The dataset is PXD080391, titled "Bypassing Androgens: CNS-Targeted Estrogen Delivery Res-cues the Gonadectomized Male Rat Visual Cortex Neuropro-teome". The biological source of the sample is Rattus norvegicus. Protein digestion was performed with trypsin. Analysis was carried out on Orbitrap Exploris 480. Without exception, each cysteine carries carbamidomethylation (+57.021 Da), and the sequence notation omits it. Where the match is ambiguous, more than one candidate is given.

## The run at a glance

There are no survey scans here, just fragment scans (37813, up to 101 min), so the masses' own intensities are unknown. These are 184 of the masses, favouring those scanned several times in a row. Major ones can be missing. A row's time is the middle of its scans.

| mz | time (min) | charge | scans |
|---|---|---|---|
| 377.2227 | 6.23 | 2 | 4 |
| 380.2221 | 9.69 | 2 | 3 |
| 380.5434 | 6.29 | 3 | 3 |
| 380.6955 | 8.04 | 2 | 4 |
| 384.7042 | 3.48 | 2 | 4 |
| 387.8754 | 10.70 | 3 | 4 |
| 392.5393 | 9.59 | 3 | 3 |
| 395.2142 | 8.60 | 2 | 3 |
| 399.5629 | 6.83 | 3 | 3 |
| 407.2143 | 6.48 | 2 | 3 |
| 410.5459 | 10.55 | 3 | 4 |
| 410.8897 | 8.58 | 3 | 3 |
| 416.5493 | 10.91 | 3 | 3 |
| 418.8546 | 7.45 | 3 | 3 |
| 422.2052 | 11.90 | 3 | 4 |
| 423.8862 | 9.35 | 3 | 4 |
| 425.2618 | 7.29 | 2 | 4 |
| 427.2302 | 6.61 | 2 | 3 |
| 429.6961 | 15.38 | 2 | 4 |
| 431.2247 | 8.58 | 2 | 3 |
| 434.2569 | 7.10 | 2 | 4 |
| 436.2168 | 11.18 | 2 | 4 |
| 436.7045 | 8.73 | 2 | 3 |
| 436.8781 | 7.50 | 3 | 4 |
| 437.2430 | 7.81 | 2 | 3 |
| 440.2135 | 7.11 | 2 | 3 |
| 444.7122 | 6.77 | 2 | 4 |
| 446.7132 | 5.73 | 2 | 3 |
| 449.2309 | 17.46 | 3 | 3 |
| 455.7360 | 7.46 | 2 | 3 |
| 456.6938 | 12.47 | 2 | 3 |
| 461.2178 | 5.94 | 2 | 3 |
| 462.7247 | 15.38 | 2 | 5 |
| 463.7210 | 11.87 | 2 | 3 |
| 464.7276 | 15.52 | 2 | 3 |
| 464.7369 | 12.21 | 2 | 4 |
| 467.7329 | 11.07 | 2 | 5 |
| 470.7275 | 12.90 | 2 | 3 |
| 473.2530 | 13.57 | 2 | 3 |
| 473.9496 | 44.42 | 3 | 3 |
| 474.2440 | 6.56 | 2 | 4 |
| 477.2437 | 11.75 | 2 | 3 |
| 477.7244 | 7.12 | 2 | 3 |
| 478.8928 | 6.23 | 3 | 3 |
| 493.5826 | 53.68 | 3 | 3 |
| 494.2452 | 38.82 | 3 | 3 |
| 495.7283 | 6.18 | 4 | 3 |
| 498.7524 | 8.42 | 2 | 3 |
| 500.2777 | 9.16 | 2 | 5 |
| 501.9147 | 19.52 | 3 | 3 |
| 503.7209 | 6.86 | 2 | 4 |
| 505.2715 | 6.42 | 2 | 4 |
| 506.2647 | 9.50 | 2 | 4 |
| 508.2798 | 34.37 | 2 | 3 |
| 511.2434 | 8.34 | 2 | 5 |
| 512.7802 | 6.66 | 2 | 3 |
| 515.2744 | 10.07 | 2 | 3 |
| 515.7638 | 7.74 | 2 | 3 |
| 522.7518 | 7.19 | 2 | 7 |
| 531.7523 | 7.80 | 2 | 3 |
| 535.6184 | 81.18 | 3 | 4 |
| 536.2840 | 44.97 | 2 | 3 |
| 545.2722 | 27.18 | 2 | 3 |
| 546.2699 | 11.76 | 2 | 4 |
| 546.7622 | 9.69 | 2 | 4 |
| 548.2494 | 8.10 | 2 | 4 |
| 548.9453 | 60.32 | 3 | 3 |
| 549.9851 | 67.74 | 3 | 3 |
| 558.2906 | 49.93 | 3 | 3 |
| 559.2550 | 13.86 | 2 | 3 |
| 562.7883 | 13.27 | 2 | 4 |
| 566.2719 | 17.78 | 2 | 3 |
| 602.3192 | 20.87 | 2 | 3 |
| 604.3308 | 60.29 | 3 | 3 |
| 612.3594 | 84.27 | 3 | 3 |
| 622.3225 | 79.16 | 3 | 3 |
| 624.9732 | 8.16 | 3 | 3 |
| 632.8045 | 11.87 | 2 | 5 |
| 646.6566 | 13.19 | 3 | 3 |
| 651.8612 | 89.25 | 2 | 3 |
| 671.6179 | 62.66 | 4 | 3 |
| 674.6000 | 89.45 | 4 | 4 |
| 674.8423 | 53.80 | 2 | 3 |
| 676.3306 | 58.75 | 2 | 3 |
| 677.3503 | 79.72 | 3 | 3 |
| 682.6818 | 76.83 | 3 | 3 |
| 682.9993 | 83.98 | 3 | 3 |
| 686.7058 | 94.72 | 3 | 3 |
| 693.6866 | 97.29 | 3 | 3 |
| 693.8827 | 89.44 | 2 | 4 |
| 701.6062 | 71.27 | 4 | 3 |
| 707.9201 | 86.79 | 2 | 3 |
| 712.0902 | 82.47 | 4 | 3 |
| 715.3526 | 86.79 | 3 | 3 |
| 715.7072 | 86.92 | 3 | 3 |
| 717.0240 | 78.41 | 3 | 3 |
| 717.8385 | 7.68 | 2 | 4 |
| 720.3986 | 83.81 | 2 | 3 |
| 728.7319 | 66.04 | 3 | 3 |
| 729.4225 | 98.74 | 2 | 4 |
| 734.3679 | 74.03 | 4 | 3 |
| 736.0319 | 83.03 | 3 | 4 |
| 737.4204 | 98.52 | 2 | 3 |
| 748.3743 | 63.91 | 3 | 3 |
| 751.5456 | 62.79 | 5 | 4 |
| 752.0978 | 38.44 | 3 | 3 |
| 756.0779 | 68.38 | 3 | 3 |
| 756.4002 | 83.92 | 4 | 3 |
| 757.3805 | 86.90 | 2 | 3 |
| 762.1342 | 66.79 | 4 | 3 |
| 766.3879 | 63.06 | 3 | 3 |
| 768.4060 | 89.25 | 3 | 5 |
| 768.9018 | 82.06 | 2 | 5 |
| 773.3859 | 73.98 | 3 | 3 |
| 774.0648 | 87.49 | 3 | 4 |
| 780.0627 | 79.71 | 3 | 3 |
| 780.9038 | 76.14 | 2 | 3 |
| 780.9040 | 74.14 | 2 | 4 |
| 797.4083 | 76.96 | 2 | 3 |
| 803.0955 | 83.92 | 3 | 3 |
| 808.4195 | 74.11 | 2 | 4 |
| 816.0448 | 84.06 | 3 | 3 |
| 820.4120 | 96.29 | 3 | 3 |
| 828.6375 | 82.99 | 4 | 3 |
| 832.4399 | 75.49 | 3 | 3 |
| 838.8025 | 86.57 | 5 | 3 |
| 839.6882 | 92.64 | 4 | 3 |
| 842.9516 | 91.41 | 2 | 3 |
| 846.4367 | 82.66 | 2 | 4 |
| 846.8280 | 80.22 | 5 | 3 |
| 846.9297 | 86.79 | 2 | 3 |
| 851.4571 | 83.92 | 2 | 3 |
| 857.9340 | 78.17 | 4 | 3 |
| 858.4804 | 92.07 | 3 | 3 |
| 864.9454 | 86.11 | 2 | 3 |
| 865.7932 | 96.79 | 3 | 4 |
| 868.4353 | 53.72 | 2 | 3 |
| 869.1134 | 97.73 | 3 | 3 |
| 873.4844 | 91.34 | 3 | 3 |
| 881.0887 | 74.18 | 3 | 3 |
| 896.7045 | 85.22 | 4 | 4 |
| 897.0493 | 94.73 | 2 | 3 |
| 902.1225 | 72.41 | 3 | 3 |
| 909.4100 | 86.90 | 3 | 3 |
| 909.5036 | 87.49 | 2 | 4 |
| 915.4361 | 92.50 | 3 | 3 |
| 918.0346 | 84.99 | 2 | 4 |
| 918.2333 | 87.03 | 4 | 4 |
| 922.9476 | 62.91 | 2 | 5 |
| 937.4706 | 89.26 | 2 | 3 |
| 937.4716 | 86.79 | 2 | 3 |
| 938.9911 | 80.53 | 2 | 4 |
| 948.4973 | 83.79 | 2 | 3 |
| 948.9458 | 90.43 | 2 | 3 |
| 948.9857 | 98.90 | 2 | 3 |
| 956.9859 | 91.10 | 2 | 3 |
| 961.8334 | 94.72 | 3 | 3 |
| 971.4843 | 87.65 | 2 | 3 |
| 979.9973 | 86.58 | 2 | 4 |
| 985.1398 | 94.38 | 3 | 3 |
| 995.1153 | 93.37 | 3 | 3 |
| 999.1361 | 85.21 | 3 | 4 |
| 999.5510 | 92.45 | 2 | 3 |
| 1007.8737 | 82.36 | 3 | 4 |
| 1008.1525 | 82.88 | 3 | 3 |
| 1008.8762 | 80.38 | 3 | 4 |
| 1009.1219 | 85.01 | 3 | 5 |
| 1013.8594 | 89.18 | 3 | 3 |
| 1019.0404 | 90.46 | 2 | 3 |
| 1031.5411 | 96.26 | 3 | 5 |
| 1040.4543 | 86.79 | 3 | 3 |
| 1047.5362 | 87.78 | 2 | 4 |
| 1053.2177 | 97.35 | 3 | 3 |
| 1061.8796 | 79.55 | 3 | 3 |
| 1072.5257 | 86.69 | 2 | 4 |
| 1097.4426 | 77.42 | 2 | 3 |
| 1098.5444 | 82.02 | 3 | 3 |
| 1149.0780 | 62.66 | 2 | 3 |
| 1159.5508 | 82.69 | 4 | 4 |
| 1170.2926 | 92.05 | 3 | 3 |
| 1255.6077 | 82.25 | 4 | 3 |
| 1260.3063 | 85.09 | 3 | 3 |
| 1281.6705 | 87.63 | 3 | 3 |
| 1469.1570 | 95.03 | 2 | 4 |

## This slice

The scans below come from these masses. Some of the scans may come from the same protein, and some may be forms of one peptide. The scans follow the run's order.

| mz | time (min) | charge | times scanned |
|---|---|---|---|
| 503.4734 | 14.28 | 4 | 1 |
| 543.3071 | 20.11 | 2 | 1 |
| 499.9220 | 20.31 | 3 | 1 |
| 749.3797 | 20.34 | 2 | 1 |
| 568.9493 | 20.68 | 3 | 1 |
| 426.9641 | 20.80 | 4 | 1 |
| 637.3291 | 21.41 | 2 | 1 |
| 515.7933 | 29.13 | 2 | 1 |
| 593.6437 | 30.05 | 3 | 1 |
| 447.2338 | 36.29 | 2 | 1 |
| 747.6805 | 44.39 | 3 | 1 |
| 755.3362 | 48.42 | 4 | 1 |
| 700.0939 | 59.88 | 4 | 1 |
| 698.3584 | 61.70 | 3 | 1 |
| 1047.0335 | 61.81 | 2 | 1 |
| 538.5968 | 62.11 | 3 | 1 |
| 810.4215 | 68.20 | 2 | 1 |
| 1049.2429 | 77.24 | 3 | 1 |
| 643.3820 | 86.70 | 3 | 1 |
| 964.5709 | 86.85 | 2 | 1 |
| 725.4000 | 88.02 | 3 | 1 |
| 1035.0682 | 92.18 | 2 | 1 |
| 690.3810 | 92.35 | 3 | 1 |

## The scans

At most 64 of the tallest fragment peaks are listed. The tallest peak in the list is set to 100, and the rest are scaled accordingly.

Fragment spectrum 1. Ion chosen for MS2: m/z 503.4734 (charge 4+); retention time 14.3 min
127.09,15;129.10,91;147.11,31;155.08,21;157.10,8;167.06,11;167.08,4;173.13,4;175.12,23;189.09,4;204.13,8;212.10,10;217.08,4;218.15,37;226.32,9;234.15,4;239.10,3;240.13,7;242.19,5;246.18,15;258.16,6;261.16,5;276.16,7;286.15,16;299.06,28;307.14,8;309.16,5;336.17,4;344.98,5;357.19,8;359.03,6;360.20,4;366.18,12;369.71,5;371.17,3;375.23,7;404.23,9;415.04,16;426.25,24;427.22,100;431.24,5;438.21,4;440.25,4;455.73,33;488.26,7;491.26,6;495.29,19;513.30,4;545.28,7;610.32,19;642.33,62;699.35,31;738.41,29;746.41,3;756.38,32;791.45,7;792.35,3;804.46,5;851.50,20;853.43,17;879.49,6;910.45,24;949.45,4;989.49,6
Assignment: SGKNSQEDSEDSEEKDVK (about even, 60%); else something else (about even, 40%)
Ion assignments:
mz,ion
129.10,y_1-H2O+
147.11,y_1+
246.18,y_2+
949.45,y_8+
Apparently also in the isolation window: GVIKDKYGK [z=2] - b_2+ 157.10, y_2+ 204.13, y_4+ 495.29, b_5+ 513.30, y_5+ 610.32, y_6+ 738.41, b_7+ 804.46, y_7+ 851.50

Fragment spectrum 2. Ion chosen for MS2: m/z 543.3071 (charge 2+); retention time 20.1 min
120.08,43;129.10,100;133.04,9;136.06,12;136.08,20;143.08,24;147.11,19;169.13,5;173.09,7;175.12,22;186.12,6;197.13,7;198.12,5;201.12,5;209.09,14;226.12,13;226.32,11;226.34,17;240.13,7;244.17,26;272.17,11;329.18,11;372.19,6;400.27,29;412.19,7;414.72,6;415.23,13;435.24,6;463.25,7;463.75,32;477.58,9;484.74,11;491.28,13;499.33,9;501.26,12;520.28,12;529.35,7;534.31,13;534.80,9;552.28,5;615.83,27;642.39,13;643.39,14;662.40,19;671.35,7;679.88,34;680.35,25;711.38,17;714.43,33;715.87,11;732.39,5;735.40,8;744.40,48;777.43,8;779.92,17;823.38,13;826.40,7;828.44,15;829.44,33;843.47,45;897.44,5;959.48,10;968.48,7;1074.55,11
Assignment: NKEANAVLAR (almost certain, 99%)
Ion assignments:
mz,ion
175.12,y_1+
226.12,b_2-NH3+
372.19,b_3+
529.35,y_5+
534.31,precursor-H2O++
534.80,precursor-NH3++
643.39,y_6+
714.43,y_7+
843.47,y_8+
Apparently also in the isolation window: AAEKRPAEDYVPRK [z=3] - b_2+ 143.08, y_1+ 147.11, y_3+ 400.27, y_4+ 499.33, y_5+ 662.40, y_6+ 777.43, b_9+ 968.48, y_9+ 1074.55

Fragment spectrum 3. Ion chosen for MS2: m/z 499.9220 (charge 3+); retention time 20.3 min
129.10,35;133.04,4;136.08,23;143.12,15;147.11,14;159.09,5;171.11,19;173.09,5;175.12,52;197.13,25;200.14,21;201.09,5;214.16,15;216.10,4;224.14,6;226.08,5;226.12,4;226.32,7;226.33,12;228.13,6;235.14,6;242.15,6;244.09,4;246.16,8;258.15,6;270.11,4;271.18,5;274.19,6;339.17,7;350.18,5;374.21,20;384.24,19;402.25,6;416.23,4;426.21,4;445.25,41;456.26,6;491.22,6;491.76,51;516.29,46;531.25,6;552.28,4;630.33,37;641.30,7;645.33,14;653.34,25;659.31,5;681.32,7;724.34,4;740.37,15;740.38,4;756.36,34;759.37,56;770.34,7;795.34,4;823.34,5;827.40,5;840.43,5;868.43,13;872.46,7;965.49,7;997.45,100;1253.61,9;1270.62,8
Assignment: NLRPGDSQNAAQAR (almost certain, 99%)
Ion assignments:
mz,ion
175.12,y_1+
200.14,a_2+
228.13,b_2+
246.16,y_2+
270.11,int. PGD
374.21,y_3+
384.24,b_3+
426.21,int. RPGD
445.25,y_4+
516.29,y_5+
630.33,y_6+
653.34,b_6+
740.37,b_7+
840.43,a_8+
868.43,b_8+
1253.61,y_12-NH3+
1270.62,y_12+
Apparently also in the isolation window: QLNENQVR [z=2] - b_2+ 242.15, y_2+ 274.19, y_3+ 402.25, y_5+ 645.33, y_6+ 759.37, y_7+ 872.46

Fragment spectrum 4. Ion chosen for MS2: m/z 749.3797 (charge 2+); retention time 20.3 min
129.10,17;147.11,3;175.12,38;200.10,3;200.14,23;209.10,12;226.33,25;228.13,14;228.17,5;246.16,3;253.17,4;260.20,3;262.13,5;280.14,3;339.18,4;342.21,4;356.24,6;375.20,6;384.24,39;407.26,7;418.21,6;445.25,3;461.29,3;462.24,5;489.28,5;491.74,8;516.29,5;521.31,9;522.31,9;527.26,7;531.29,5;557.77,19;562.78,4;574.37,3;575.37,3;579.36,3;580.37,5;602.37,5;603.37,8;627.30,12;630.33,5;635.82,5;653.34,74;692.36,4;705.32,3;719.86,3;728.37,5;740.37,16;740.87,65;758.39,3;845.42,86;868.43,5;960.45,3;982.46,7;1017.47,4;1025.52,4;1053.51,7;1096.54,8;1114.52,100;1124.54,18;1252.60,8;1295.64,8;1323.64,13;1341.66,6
Same neutral mass as scan 3, in a different charge state and at about the same time. The peaks in common include scan 3's b_6+, b_7+, b_8+, y_1+, y_2+, y_4+, y_5+ and y_6+.
Assignment: NLRPGDSQNAAQAR (almost certain, 99%)
Ion assignments:
mz,ion
175.12,y_1+
200.10,int. AQ
200.14,a_2+
228.13,b_2+
246.16,y_2+
356.24,a_3+
384.24,b_3+
445.25,y_4+
491.74,b_9++
516.29,y_5+
527.26,b_10++
557.77,y_11++
562.78,b_11++
627.30,y_12-NH3++
630.33,y_6+
635.82,y_12++
653.34,b_6+
692.36,y_13++
740.37,b_7+
740.87,precursor-NH3++
758.39,y_7+
845.42,y_8+
868.43,b_8+
960.45,y_9+
982.46,b_9+
1017.47,y_10+
1025.52,a_10+
1053.51,b_10+
1096.54,a_11+
1114.52,y_11+
1124.54,b_11+
1252.60,b_12+
1295.64,a_13+
1323.64,b_13+

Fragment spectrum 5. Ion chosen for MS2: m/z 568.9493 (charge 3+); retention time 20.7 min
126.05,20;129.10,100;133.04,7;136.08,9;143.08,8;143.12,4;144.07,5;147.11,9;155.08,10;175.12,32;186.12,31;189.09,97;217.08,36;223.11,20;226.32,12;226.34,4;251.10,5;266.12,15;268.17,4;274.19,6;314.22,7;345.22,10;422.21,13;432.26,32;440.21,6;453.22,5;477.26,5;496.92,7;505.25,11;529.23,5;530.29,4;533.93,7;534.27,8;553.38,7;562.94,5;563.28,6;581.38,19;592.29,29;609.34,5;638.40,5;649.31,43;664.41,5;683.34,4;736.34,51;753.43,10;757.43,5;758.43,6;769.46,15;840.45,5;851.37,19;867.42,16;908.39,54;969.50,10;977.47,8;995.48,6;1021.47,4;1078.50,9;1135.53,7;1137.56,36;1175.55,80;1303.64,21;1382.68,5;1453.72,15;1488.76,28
Assignment: SEGKKPGIGDSGCSAVR (almost certain, 99%)
Ion assignments:
mz,ion
133.04,imm(C(cam))
155.08,int. PG
175.12,y_1+
186.12,int. GK
189.09,a_2+
217.08,b_2+
268.17,int. PGI
274.19,y_2+
314.22,int. GKK
345.22,y_3+
432.26,y_4+
440.21,int. PGIGD
496.92,y_15+++
530.29,b_5+
562.94,precursor-H2O+++
563.28,precursor-NH3+++
592.29,y_5+
609.34,b_6-H2O+
649.31,y_6+
736.34,y_7+
851.37,y_8+
908.39,y_9+
969.50,b_10+
1021.47,y_10+
1078.50,y_11+
1175.55,y_12+
1303.64,y_13+
1488.76,y_15+

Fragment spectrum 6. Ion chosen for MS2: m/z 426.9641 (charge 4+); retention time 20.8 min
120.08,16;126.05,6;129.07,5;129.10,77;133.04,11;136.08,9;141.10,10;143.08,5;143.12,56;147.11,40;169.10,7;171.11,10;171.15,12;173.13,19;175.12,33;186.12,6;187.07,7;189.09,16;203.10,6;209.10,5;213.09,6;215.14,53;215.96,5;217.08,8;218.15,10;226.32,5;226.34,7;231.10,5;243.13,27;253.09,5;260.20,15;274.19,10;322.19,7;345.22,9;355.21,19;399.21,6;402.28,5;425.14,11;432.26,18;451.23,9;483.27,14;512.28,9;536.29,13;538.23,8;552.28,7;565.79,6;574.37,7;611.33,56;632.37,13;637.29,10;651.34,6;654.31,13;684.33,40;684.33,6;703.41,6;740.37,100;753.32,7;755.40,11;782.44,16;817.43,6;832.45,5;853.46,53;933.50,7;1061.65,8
The same neutral mass as scan 5, at another charge and at about the same time. Shared peaks include scan 5's b_2+, y_1+, y_2+, y_3+ and y_4+.
Assignment: SEGKKPGIGDSGCSAVR (highly likely, 90%)
Ion assignments:
mz,ion
133.04,imm(C(cam))
175.12,y_1+
189.09,a_2+
217.08,b_2+
274.19,y_2+
345.22,y_3+
432.26,y_4+
512.28,b_5-H2O+
637.29,b_13++
Apparently also in the isolation window: NTETEESLAKR [z=3] - y_5+ 574.37, y_6+ 703.41, y_7+ 832.45, y_8+ 933.50

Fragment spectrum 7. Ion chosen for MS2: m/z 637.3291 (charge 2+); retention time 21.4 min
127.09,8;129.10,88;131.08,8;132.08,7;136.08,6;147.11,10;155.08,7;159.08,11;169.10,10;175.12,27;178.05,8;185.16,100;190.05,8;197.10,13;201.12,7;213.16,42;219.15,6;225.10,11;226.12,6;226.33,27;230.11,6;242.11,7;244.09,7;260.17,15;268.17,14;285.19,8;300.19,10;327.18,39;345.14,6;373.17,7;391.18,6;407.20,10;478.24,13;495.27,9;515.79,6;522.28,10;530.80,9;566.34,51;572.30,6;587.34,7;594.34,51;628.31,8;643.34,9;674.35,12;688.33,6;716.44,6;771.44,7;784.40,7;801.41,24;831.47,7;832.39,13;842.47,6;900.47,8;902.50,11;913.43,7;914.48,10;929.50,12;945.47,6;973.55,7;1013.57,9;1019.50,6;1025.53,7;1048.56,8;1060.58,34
Assignment: GGEVTRPSEVSR (highly likely, 90%)
Ion assignments:
mz,ion
175.12,y_1+
244.09,b_3+
515.79,y_9++
674.35,y_6+
784.40,b_8+
913.43,b_9+

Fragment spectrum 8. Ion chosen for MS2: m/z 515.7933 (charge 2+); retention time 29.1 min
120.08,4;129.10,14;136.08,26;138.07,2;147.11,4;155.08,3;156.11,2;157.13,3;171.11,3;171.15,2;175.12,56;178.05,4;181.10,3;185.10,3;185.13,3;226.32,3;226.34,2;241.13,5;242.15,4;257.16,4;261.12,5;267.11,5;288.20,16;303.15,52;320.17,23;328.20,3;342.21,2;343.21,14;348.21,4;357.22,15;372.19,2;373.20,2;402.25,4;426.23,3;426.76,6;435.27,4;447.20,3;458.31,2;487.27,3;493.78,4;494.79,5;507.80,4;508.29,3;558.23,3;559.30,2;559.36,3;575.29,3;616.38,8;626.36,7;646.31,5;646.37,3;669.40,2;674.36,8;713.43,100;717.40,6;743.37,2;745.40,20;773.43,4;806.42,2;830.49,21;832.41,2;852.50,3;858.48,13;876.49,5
Assignment: TRFPGPVTR (highly likely, 95%)
Ion assignments:
mz,ion
120.08,imm(F)
175.12,y_1+
241.13,b_2-NH3+
320.17,b_6-NH3++
357.22,y_3-H2O+
559.30,b_5+
626.36,y_6+
773.43,y_7+
Apparently also in the isolation window: HEYQANGPEDLNR [z=3] - b_2+ 267.11, y_3+ 402.25, b_4+ 558.23, y_5+ 646.31, y_6+ 743.37

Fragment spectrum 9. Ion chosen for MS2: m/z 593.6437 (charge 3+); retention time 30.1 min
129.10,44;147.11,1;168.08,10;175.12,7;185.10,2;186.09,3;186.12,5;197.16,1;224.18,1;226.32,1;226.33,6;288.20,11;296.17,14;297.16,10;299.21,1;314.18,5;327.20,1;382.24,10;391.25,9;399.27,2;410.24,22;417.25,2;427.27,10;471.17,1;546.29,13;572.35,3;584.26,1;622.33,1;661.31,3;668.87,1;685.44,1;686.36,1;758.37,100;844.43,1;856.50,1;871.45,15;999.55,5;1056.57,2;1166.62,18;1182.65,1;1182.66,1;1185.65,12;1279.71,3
Assignment: QGEQGPPGATGNIATRPK (highly likely, 90%)
Ion assignments:
mz,ion
129.10,y_1-H2O+
147.11,y_1+
168.08,b_2-H2O+
186.09,b_2+
572.35,y_5+
668.87,y_14++
685.44,y_6+
856.50,y_8+
1182.66,y_12+
1279.71,y_13+
Apparently also in the isolation window: QGKIPDEELR [z=2] - y_1+ 175.12, y_2+ 288.20, b_3+ 314.18, y_3+ 417.25, b_4+ 427.27, y_4+ 546.29, y_5+ 661.31, y_6+ 758.37, y_7+ 871.45, y_8+ 999.55, y_9+ 1056.57

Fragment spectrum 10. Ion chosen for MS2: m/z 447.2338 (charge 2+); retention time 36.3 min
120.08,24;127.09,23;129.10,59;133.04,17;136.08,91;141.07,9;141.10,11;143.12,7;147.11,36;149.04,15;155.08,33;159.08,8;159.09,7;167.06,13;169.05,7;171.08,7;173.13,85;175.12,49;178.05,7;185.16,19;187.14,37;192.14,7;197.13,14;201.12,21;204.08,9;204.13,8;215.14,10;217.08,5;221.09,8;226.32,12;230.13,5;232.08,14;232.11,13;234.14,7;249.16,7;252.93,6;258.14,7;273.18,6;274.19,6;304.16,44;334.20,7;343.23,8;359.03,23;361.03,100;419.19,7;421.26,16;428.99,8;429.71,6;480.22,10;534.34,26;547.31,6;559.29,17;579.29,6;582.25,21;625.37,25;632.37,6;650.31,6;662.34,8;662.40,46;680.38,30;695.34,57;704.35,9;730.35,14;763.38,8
Assignment: ACQIFVR (more likely than not, 80%); else something else (less likely, 20%)
Ion assignments:
mz,ion
120.08,imm(F)
133.04,imm(C(cam))
175.12,y_1+
204.08,a_2+
232.08,b_2+
274.19,y_2+
421.26,y_3+
534.34,y_4+
662.40,y_5+

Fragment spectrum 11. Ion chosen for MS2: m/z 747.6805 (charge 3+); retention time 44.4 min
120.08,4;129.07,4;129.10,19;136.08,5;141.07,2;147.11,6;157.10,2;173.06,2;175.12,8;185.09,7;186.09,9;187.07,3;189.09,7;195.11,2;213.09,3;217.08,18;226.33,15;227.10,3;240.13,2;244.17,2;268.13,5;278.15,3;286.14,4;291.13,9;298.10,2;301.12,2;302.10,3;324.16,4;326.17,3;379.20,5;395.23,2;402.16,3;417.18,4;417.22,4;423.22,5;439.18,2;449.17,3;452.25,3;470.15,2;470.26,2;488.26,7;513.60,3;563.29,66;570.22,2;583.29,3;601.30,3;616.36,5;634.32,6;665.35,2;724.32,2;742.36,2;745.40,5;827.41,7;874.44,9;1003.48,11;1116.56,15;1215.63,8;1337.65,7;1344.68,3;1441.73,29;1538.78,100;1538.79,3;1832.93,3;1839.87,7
Assignment: TDGQGEDPPEVLEEEKAGNAR (almost certain, 99%)
Ion assignments:
mz,ion
129.07,int. AG
173.06,int. DG
175.12,y_1+
185.09,int. DP-CO
186.09,int. GQ
187.07,int. GE
189.09,a_2+
195.11,int. PP
213.09,int. DP
217.08,b_2+
227.10,int. PE
301.12,int. DGQ
302.10,int. GED
324.16,int. PPE
326.17,int. PEV
402.16,b_4+
417.22,y_4+
423.22,int. PPEV
439.18,int. EDPP
488.26,y_5+
570.22,b_6-H2O+
616.36,y_6+
665.35,int. PPEVLE
745.40,y_7+
827.41,y_15++
874.44,y_8+
1003.48,y_9+
1116.56,y_10+
1215.63,y_11+
1344.68,y_12+
1441.73,y_13+
1538.78,y_14+
1839.87,y_17+

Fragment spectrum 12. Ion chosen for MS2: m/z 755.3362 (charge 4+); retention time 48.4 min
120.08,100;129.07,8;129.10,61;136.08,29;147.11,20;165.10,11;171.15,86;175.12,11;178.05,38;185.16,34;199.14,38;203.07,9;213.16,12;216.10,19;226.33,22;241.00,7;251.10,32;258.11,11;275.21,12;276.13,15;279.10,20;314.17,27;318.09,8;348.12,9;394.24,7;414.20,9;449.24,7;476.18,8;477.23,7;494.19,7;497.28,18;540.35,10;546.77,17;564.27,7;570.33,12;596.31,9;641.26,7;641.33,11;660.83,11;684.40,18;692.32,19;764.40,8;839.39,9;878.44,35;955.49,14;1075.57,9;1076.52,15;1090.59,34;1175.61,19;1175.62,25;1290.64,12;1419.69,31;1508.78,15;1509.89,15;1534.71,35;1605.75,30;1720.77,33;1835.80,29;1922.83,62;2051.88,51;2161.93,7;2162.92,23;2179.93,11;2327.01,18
Assignment: VVDYSQFQESDDADEDYGRDSGPPAKK (almost certain, 99%)
Ion assignments:
mz,ion
120.08,imm(F)
129.10,y_1-H2O+
136.08,imm(Y)
147.11,y_1+
171.15,a_2+
199.14,b_2+
203.07,int. SD
216.10,int. SQ
251.10,int. YS
258.11,int. QE
275.21,y_2+
276.13,int. QF
279.10,int. DY
314.17,b_3+
318.09,int. SDD
394.24,int. PPAK
449.24,a_4+
477.23,b_4+
494.19,int. DYSQ
540.35,y_5+
564.27,b_5+
684.40,y_7+
692.32,b_6+
839.39,b_7+
1175.62,y_11+
1290.64,y_12+
1419.69,y_13+
1534.71,y_14+
1605.75,y_15+
1720.77,y_16+
1835.80,y_17+
1922.83,y_18+
2051.88,y_19+
2161.93,y_20-H2O+
2162.92,y_20-NH3+
2179.93,y_20+
2327.01,y_21+

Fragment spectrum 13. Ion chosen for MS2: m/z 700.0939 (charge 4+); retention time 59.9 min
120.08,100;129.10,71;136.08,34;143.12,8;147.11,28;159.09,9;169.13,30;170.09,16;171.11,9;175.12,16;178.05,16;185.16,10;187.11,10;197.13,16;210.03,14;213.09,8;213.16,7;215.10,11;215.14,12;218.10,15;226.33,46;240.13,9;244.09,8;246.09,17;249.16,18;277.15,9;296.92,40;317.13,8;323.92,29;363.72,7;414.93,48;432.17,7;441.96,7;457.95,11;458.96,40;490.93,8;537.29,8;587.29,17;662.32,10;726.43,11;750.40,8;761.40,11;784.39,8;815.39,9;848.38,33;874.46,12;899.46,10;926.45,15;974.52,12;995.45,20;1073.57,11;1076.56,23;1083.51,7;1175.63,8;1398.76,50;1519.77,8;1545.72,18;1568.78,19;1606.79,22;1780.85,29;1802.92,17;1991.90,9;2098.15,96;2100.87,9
Assignment: TSVKDMADFPVSTQDVTTGDDKQALK (highly likely, 90%)
Ion assignments:
mz,ion
120.08,imm(F)
129.10,y_1-H2O+
147.11,y_1+
432.17,int. STQD
662.32,b_6+
848.38,b_8+
874.46,y_8+
995.45,b_9+
1076.56,y_10+
1175.63,y_11+
1519.77,y_14+
1606.79,y_15+
1802.92,y_17+

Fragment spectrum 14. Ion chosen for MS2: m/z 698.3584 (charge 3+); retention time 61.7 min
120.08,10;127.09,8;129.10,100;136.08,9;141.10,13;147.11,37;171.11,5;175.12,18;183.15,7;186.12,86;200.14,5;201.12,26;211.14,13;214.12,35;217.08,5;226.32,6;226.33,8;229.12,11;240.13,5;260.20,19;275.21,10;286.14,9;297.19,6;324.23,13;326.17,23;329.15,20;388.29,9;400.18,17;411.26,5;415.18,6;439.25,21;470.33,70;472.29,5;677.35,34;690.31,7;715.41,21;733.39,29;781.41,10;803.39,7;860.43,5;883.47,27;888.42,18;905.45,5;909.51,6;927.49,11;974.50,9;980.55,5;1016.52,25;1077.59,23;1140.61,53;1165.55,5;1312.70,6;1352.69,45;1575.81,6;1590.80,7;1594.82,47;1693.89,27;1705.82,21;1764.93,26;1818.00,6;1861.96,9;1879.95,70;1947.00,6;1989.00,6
Assignment: NVDAVEIPDGRPDSGVPSLR (almost certain, 99%)
Ion assignments:
mz,ion
171.11,int. AV
175.12,y_1+
183.15,int. IP-CO
186.12,a_2+
201.12,int. SL
211.14,int. IP
214.12,b_2+
229.12,int. VE
286.14,int. VDA
326.17,int. IPD
329.15,b_3+
400.18,b_4+
415.18,int. DAVE
439.25,int. VEIP
472.29,y_4+
715.41,y_7+
733.39,y_14++
927.49,y_9+
1140.61,y_11+
1352.69,y_13+
1594.82,y_15+
1693.89,y_16+
1764.93,y_17+
1879.95,y_18+

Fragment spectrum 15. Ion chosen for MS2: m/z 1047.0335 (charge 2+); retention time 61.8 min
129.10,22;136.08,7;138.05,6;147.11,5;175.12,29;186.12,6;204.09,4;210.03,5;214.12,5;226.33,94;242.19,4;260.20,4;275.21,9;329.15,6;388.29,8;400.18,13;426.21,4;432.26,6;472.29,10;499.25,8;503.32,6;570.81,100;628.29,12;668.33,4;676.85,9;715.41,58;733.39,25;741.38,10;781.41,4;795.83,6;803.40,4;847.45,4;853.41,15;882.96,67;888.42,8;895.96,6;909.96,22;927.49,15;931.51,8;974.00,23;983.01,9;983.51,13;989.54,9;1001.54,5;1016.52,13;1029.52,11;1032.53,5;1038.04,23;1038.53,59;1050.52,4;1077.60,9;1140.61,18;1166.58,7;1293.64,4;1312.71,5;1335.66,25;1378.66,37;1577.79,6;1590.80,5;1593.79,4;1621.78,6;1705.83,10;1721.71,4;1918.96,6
The same neutral mass as scan 14, in a different charge state and at about the same time. Recurring here: scan 14's b_3+, b_4+, y_1+, y_4+, y_7+, y_9+, y_11+ and y_14++.
Assignment: NVDAVEIPDGRPDSGVPSLR (almost certain, 99%)
Ion assignments:
mz,ion
175.12,y_1+
186.12,a_2+
214.12,b_2+
329.15,b_3+
400.18,b_4+
426.21,int. PDGR
472.29,y_4+
499.25,b_5+
570.81,y_11++
628.29,b_6+
668.33,y_13-NH3++
676.85,y_13++
715.41,y_7+
733.39,y_14++
741.38,b_7+
847.45,y_16++
882.96,y_17++
927.49,y_9+
1038.04,precursor-H2O++
1038.53,precursor-NH3++
1140.61,y_11+
1166.58,b_11+
1335.66,y_13-NH3+
1378.66,b_13+
1577.79,y_15-NH3+
1593.79,a_16+
1621.78,b_16+
1918.96,b_19+

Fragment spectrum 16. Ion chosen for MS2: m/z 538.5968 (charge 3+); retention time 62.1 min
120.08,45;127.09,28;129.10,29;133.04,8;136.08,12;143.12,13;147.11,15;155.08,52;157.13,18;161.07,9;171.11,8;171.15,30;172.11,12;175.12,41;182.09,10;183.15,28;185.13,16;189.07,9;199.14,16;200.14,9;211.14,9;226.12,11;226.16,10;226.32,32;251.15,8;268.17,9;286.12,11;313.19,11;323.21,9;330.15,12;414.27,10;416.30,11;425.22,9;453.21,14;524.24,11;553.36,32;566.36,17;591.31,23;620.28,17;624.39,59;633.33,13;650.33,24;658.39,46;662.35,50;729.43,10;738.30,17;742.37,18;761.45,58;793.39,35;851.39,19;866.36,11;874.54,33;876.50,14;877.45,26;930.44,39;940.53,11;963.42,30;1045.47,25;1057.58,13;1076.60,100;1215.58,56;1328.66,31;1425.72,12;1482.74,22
Assignment: MGPLGLDHMASSIER (almost certain, 99%)
Ion assignments:
mz,ion
161.07,a_2+
175.12,y_1+
189.07,b_2+
268.17,int. GPL
286.12,b_3+
591.31,y_5+
633.33,int. PLGLDH
662.35,y_6+
793.39,y_7+
930.44,y_8+
1045.47,y_9+
1215.58,y_11+
1328.66,y_12+
1425.72,y_13+
1482.74,y_14+

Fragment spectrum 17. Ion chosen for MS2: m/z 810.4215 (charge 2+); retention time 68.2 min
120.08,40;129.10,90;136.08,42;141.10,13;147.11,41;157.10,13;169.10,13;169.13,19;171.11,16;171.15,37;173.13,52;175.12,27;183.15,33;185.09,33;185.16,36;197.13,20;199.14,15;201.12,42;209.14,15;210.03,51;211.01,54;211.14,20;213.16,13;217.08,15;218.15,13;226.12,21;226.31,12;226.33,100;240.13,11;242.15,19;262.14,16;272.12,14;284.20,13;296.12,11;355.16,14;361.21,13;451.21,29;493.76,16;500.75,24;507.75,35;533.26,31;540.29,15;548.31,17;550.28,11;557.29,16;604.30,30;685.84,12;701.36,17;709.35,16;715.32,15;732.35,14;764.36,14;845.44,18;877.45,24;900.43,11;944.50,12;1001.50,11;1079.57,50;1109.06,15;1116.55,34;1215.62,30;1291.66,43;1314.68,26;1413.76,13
Assignment: SLQPDPSSFISGSVAK (highly likely, 90%)
Ion assignments:
mz,ion
120.08,imm(F)
129.10,y_1-H2O+
147.11,y_1+
173.13,a_2+
201.12,b_2+
218.15,y_2+
272.12,int. PSS
540.29,y_11++
548.31,y_6+
701.36,y_14-H2O++
1079.57,y_11+
1291.66,y_13+

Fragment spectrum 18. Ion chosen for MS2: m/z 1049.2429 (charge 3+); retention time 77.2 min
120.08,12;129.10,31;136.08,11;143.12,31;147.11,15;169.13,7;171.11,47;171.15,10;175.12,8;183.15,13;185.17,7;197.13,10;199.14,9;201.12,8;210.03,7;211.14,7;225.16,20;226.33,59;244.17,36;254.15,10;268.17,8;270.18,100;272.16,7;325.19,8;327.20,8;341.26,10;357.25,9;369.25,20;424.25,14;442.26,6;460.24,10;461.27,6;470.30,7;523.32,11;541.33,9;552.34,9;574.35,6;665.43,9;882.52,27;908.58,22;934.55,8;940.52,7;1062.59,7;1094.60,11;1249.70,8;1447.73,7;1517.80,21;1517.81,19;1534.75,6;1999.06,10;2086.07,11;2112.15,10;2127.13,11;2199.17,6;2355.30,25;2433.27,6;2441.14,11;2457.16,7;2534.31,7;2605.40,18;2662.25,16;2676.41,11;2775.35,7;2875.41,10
Assignment: GIVVTAYSPLGSPDRPSAKPEDPVLLEIPK (highly likely, 90%)
Ion assignments:
mz,ion
129.10,y_1-H2O+
136.08,imm(Y)
143.12,a_2+
147.11,y_1+
169.13,int. PV-CO
171.11,b_2+
171.15,int. VV-CO
183.15,int. PL-CO
197.13,int. PV
199.14,int. VV
201.12,int. VT
211.14,int. PL
244.17,y_2+
254.15,int. VTA-H2O
268.17,int. PLG
270.18,b_3+
272.16,int. VTA
341.26,a_4+
357.25,y_3+
369.25,b_4+
470.30,b_5+
523.32,b_6-H2O+
541.33,b_6+
552.34,int. PVLLE
665.43,int. PVLLEI
908.58,y_8+
1249.70,y_11+
2127.13,y_20-H2O+
2355.30,y_22+
2605.40,y_24+
2676.41,y_25+

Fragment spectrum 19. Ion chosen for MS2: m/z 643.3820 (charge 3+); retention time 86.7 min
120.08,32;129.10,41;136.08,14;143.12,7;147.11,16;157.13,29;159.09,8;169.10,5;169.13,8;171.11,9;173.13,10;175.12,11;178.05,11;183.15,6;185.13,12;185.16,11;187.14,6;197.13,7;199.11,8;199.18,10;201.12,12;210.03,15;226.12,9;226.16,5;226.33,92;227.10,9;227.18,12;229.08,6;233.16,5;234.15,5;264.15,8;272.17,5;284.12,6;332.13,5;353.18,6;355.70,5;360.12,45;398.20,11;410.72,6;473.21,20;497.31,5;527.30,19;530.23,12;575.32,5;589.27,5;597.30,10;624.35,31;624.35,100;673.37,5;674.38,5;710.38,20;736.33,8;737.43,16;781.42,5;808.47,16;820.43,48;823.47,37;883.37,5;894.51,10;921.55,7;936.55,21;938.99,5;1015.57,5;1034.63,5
Assignment: ALPTAQAGALLLALPPASPR (almost certain, 99%)
Ion assignments:
mz,ion
157.13,a_2+
175.12,y_1+
185.13,b_2+
264.15,y_5++
272.17,y_2+
353.18,int. PPAS
398.20,int. PTAQ
527.30,y_5+
624.35,y_6+
710.38,b_8+
737.43,y_7+
781.42,b_9+
808.47,y_8+
894.51,b_10+
921.55,y_9+
1034.63,y_10+

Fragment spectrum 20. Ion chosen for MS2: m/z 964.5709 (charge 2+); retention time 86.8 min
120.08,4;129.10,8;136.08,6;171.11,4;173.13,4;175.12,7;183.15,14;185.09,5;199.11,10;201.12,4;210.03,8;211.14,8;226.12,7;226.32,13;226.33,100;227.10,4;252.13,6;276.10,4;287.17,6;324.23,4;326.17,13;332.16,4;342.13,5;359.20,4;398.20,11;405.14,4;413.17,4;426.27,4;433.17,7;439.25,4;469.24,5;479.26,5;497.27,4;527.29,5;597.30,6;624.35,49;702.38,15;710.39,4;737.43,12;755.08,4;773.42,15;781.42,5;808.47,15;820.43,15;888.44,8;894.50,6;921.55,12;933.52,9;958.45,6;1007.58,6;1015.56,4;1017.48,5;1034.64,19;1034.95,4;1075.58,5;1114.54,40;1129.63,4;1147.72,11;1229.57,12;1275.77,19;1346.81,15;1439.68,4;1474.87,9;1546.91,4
Same neutral mass as scan 19, at another charge and at about the same time. The peaks in common include that scan's b_10+, y_1+, y_5+, y_6+, y_7+, y_8+, y_9+ and y_10+.
Assignment: ALPTAQAGALLLALPPASPR (almost certain, 99%)
Ion assignments:
mz,ion
175.12,y_1+
359.20,y_3+
398.20,int. PTAQ
469.24,int. PTAQA
527.29,y_5+
624.35,y_6+
710.39,b_8+
737.43,y_7+
781.42,b_9+
808.47,y_8+
894.50,b_10+
921.55,y_9+
1007.58,b_11+
1034.64,y_10+
1147.72,y_11+
1275.77,y_13+
1346.81,y_14+
1474.87,y_15+

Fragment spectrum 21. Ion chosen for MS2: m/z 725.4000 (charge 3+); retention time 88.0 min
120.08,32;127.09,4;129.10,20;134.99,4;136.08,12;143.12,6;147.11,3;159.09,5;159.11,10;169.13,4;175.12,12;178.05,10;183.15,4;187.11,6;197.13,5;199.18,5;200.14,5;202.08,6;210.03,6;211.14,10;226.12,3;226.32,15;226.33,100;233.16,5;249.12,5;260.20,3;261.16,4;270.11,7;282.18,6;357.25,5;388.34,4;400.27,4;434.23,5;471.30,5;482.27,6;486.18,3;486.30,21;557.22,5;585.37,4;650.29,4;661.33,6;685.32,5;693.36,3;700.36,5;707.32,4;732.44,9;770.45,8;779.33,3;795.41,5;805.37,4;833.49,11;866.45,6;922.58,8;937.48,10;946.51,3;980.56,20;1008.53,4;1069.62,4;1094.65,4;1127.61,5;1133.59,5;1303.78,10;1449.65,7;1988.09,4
Assignment: VSPGDSEAKPLIFTFVPTLR (highly likely, 90%)
Ion assignments:
mz,ion
120.08,imm(F)
159.11,a_2+
175.12,y_1+
187.11,b_2+
270.11,int. PGD
482.27,y_8-NH3++
486.18,int. PGDSE
486.30,y_4+
557.22,int. PGDSEA
585.37,y_5+
732.44,y_6+
795.41,b_15++
833.49,y_7+
980.56,y_8+
1303.78,y_11+
1988.09,y_18+

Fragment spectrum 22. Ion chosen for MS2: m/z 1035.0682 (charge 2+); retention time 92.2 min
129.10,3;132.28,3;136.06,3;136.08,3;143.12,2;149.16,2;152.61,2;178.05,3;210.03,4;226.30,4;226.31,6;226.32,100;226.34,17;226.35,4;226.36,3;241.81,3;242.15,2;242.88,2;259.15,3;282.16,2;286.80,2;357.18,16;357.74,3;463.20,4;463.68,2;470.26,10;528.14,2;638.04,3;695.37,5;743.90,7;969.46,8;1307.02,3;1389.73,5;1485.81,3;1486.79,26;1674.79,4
Assignment: DLQILPPPLIPTPPSDEAR (highly likely, 90%)
Ion assignments:
mz,ion
357.18,b_3+
470.26,b_4+
695.37,y_13++
743.90,y_14++
969.46,y_9+
1389.73,y_13+
1486.79,y_14+

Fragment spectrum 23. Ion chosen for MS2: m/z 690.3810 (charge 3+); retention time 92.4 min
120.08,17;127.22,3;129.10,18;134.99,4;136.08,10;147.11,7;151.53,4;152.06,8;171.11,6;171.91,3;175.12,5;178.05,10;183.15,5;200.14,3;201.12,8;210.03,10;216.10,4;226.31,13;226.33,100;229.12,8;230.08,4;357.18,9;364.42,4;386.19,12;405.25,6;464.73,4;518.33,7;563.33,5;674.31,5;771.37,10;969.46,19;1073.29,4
Assignment: DLQILPPPLIPTPPSDEAR (highly likely, 90%)
Ion assignments:
mz,ion
175.12,y_1+
201.12,a_2+
229.12,b_2+
357.18,b_3+
386.19,y_7++
405.25,int. LPPP
518.33,int. PPPLI
674.31,y_6+
771.37,y_7+
969.46,y_9+

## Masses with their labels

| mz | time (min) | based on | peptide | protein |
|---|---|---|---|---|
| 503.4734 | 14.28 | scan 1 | SGKNSQEDSEDSEEKDVK (uncertain) | Nucks1, if the peptide is right |
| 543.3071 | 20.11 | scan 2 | NKEANAVLAR | Reps2 |
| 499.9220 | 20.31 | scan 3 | NLRPGDSQNAAQAR | Irgq |
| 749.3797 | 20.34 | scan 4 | NLRPGDSQNAAQAR | Irgq |
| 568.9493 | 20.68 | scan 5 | SEGKKPGIGDSGCSAVR | Irgq |
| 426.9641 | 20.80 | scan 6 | SEGKKPGIGDSGCSAVR | Irgq |
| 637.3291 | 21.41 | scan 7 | GGEVTRPSEVSR | Snx15 |
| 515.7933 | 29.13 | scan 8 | TRFPGPVTR | Irgq |
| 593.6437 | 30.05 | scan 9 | QGEQGPPGATGNIATRPK | Mlip |
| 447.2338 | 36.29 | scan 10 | ACQIFVR (uncertain) | Hnrnpm, if the peptide is right |
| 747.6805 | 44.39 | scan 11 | TDGQGEDPPEVLEEEKAGNAR | Irgq |
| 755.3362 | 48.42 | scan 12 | VVDYSQFQESDDADEDYGRDSGPPAKK | Nucks1 |
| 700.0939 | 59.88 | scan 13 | TSVKDMADFPVSTQDVTTGDDKQALK | Reps2 |
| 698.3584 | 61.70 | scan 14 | NVDAVEIPDGRPDSGVPSLR | Irgq |
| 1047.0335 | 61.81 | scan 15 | NVDAVEIPDGRPDSGVPSLR | Irgq |
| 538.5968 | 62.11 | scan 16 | MGPLGLDHMASSIER | Hnrnpm |
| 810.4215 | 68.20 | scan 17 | SLQPDPSSFISGSVAK | Reps2 |
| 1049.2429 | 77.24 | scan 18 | GIVVTAYSPLGSPDRPSAKPEDPVLLEIPK | aldose reductase (A6IEL9) |
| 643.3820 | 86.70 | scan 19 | ALPTAQAGALLLALPPASPR | Irgq |
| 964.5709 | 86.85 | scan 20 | ALPTAQAGALLLALPPASPR | Irgq |
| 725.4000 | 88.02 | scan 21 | VSPGDSEAKPLIFTFVPTLR | Mlip |
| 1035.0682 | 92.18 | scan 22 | DLQILPPPLIPTPPSDEAR | Snx15 |
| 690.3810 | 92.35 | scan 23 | DLQILPPPLIPTPPSDEAR | Snx15 |

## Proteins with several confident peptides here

- Scans 2, 13 and 17: 3 peptides of Similar to RalBP1 associated Eps domain containing protein 2 (RalBP1-interacting protein 2) (Predicted) (Reps2, A6K2P2). These scans cover residues 280-295, 393-418 and 608-617 of its 649 residues.
- Scans 3, 4, 5, 6, 8, 11, 14, 15, 19 and 20: 6 peptides of Immunity-related GTPase Q (Irgq, A0ABK0M2S5). These scans cover residues 151-170, 235-248, 449-469, 478-494, 529-548 and 625-633 of its 703 residues.
- Scans 7, 22 and 23: 2 peptides of Sorting nexin-15 (Snx15, Q4V896). These scans cover residues 126-156 of its 338 residues.
- Scans 9 and 21: 2 peptides of Muscular LMNA-interacting protein (Mlip, A0A096MK47). These scans cover residues 16-35 and 139-156 of its 966 residues.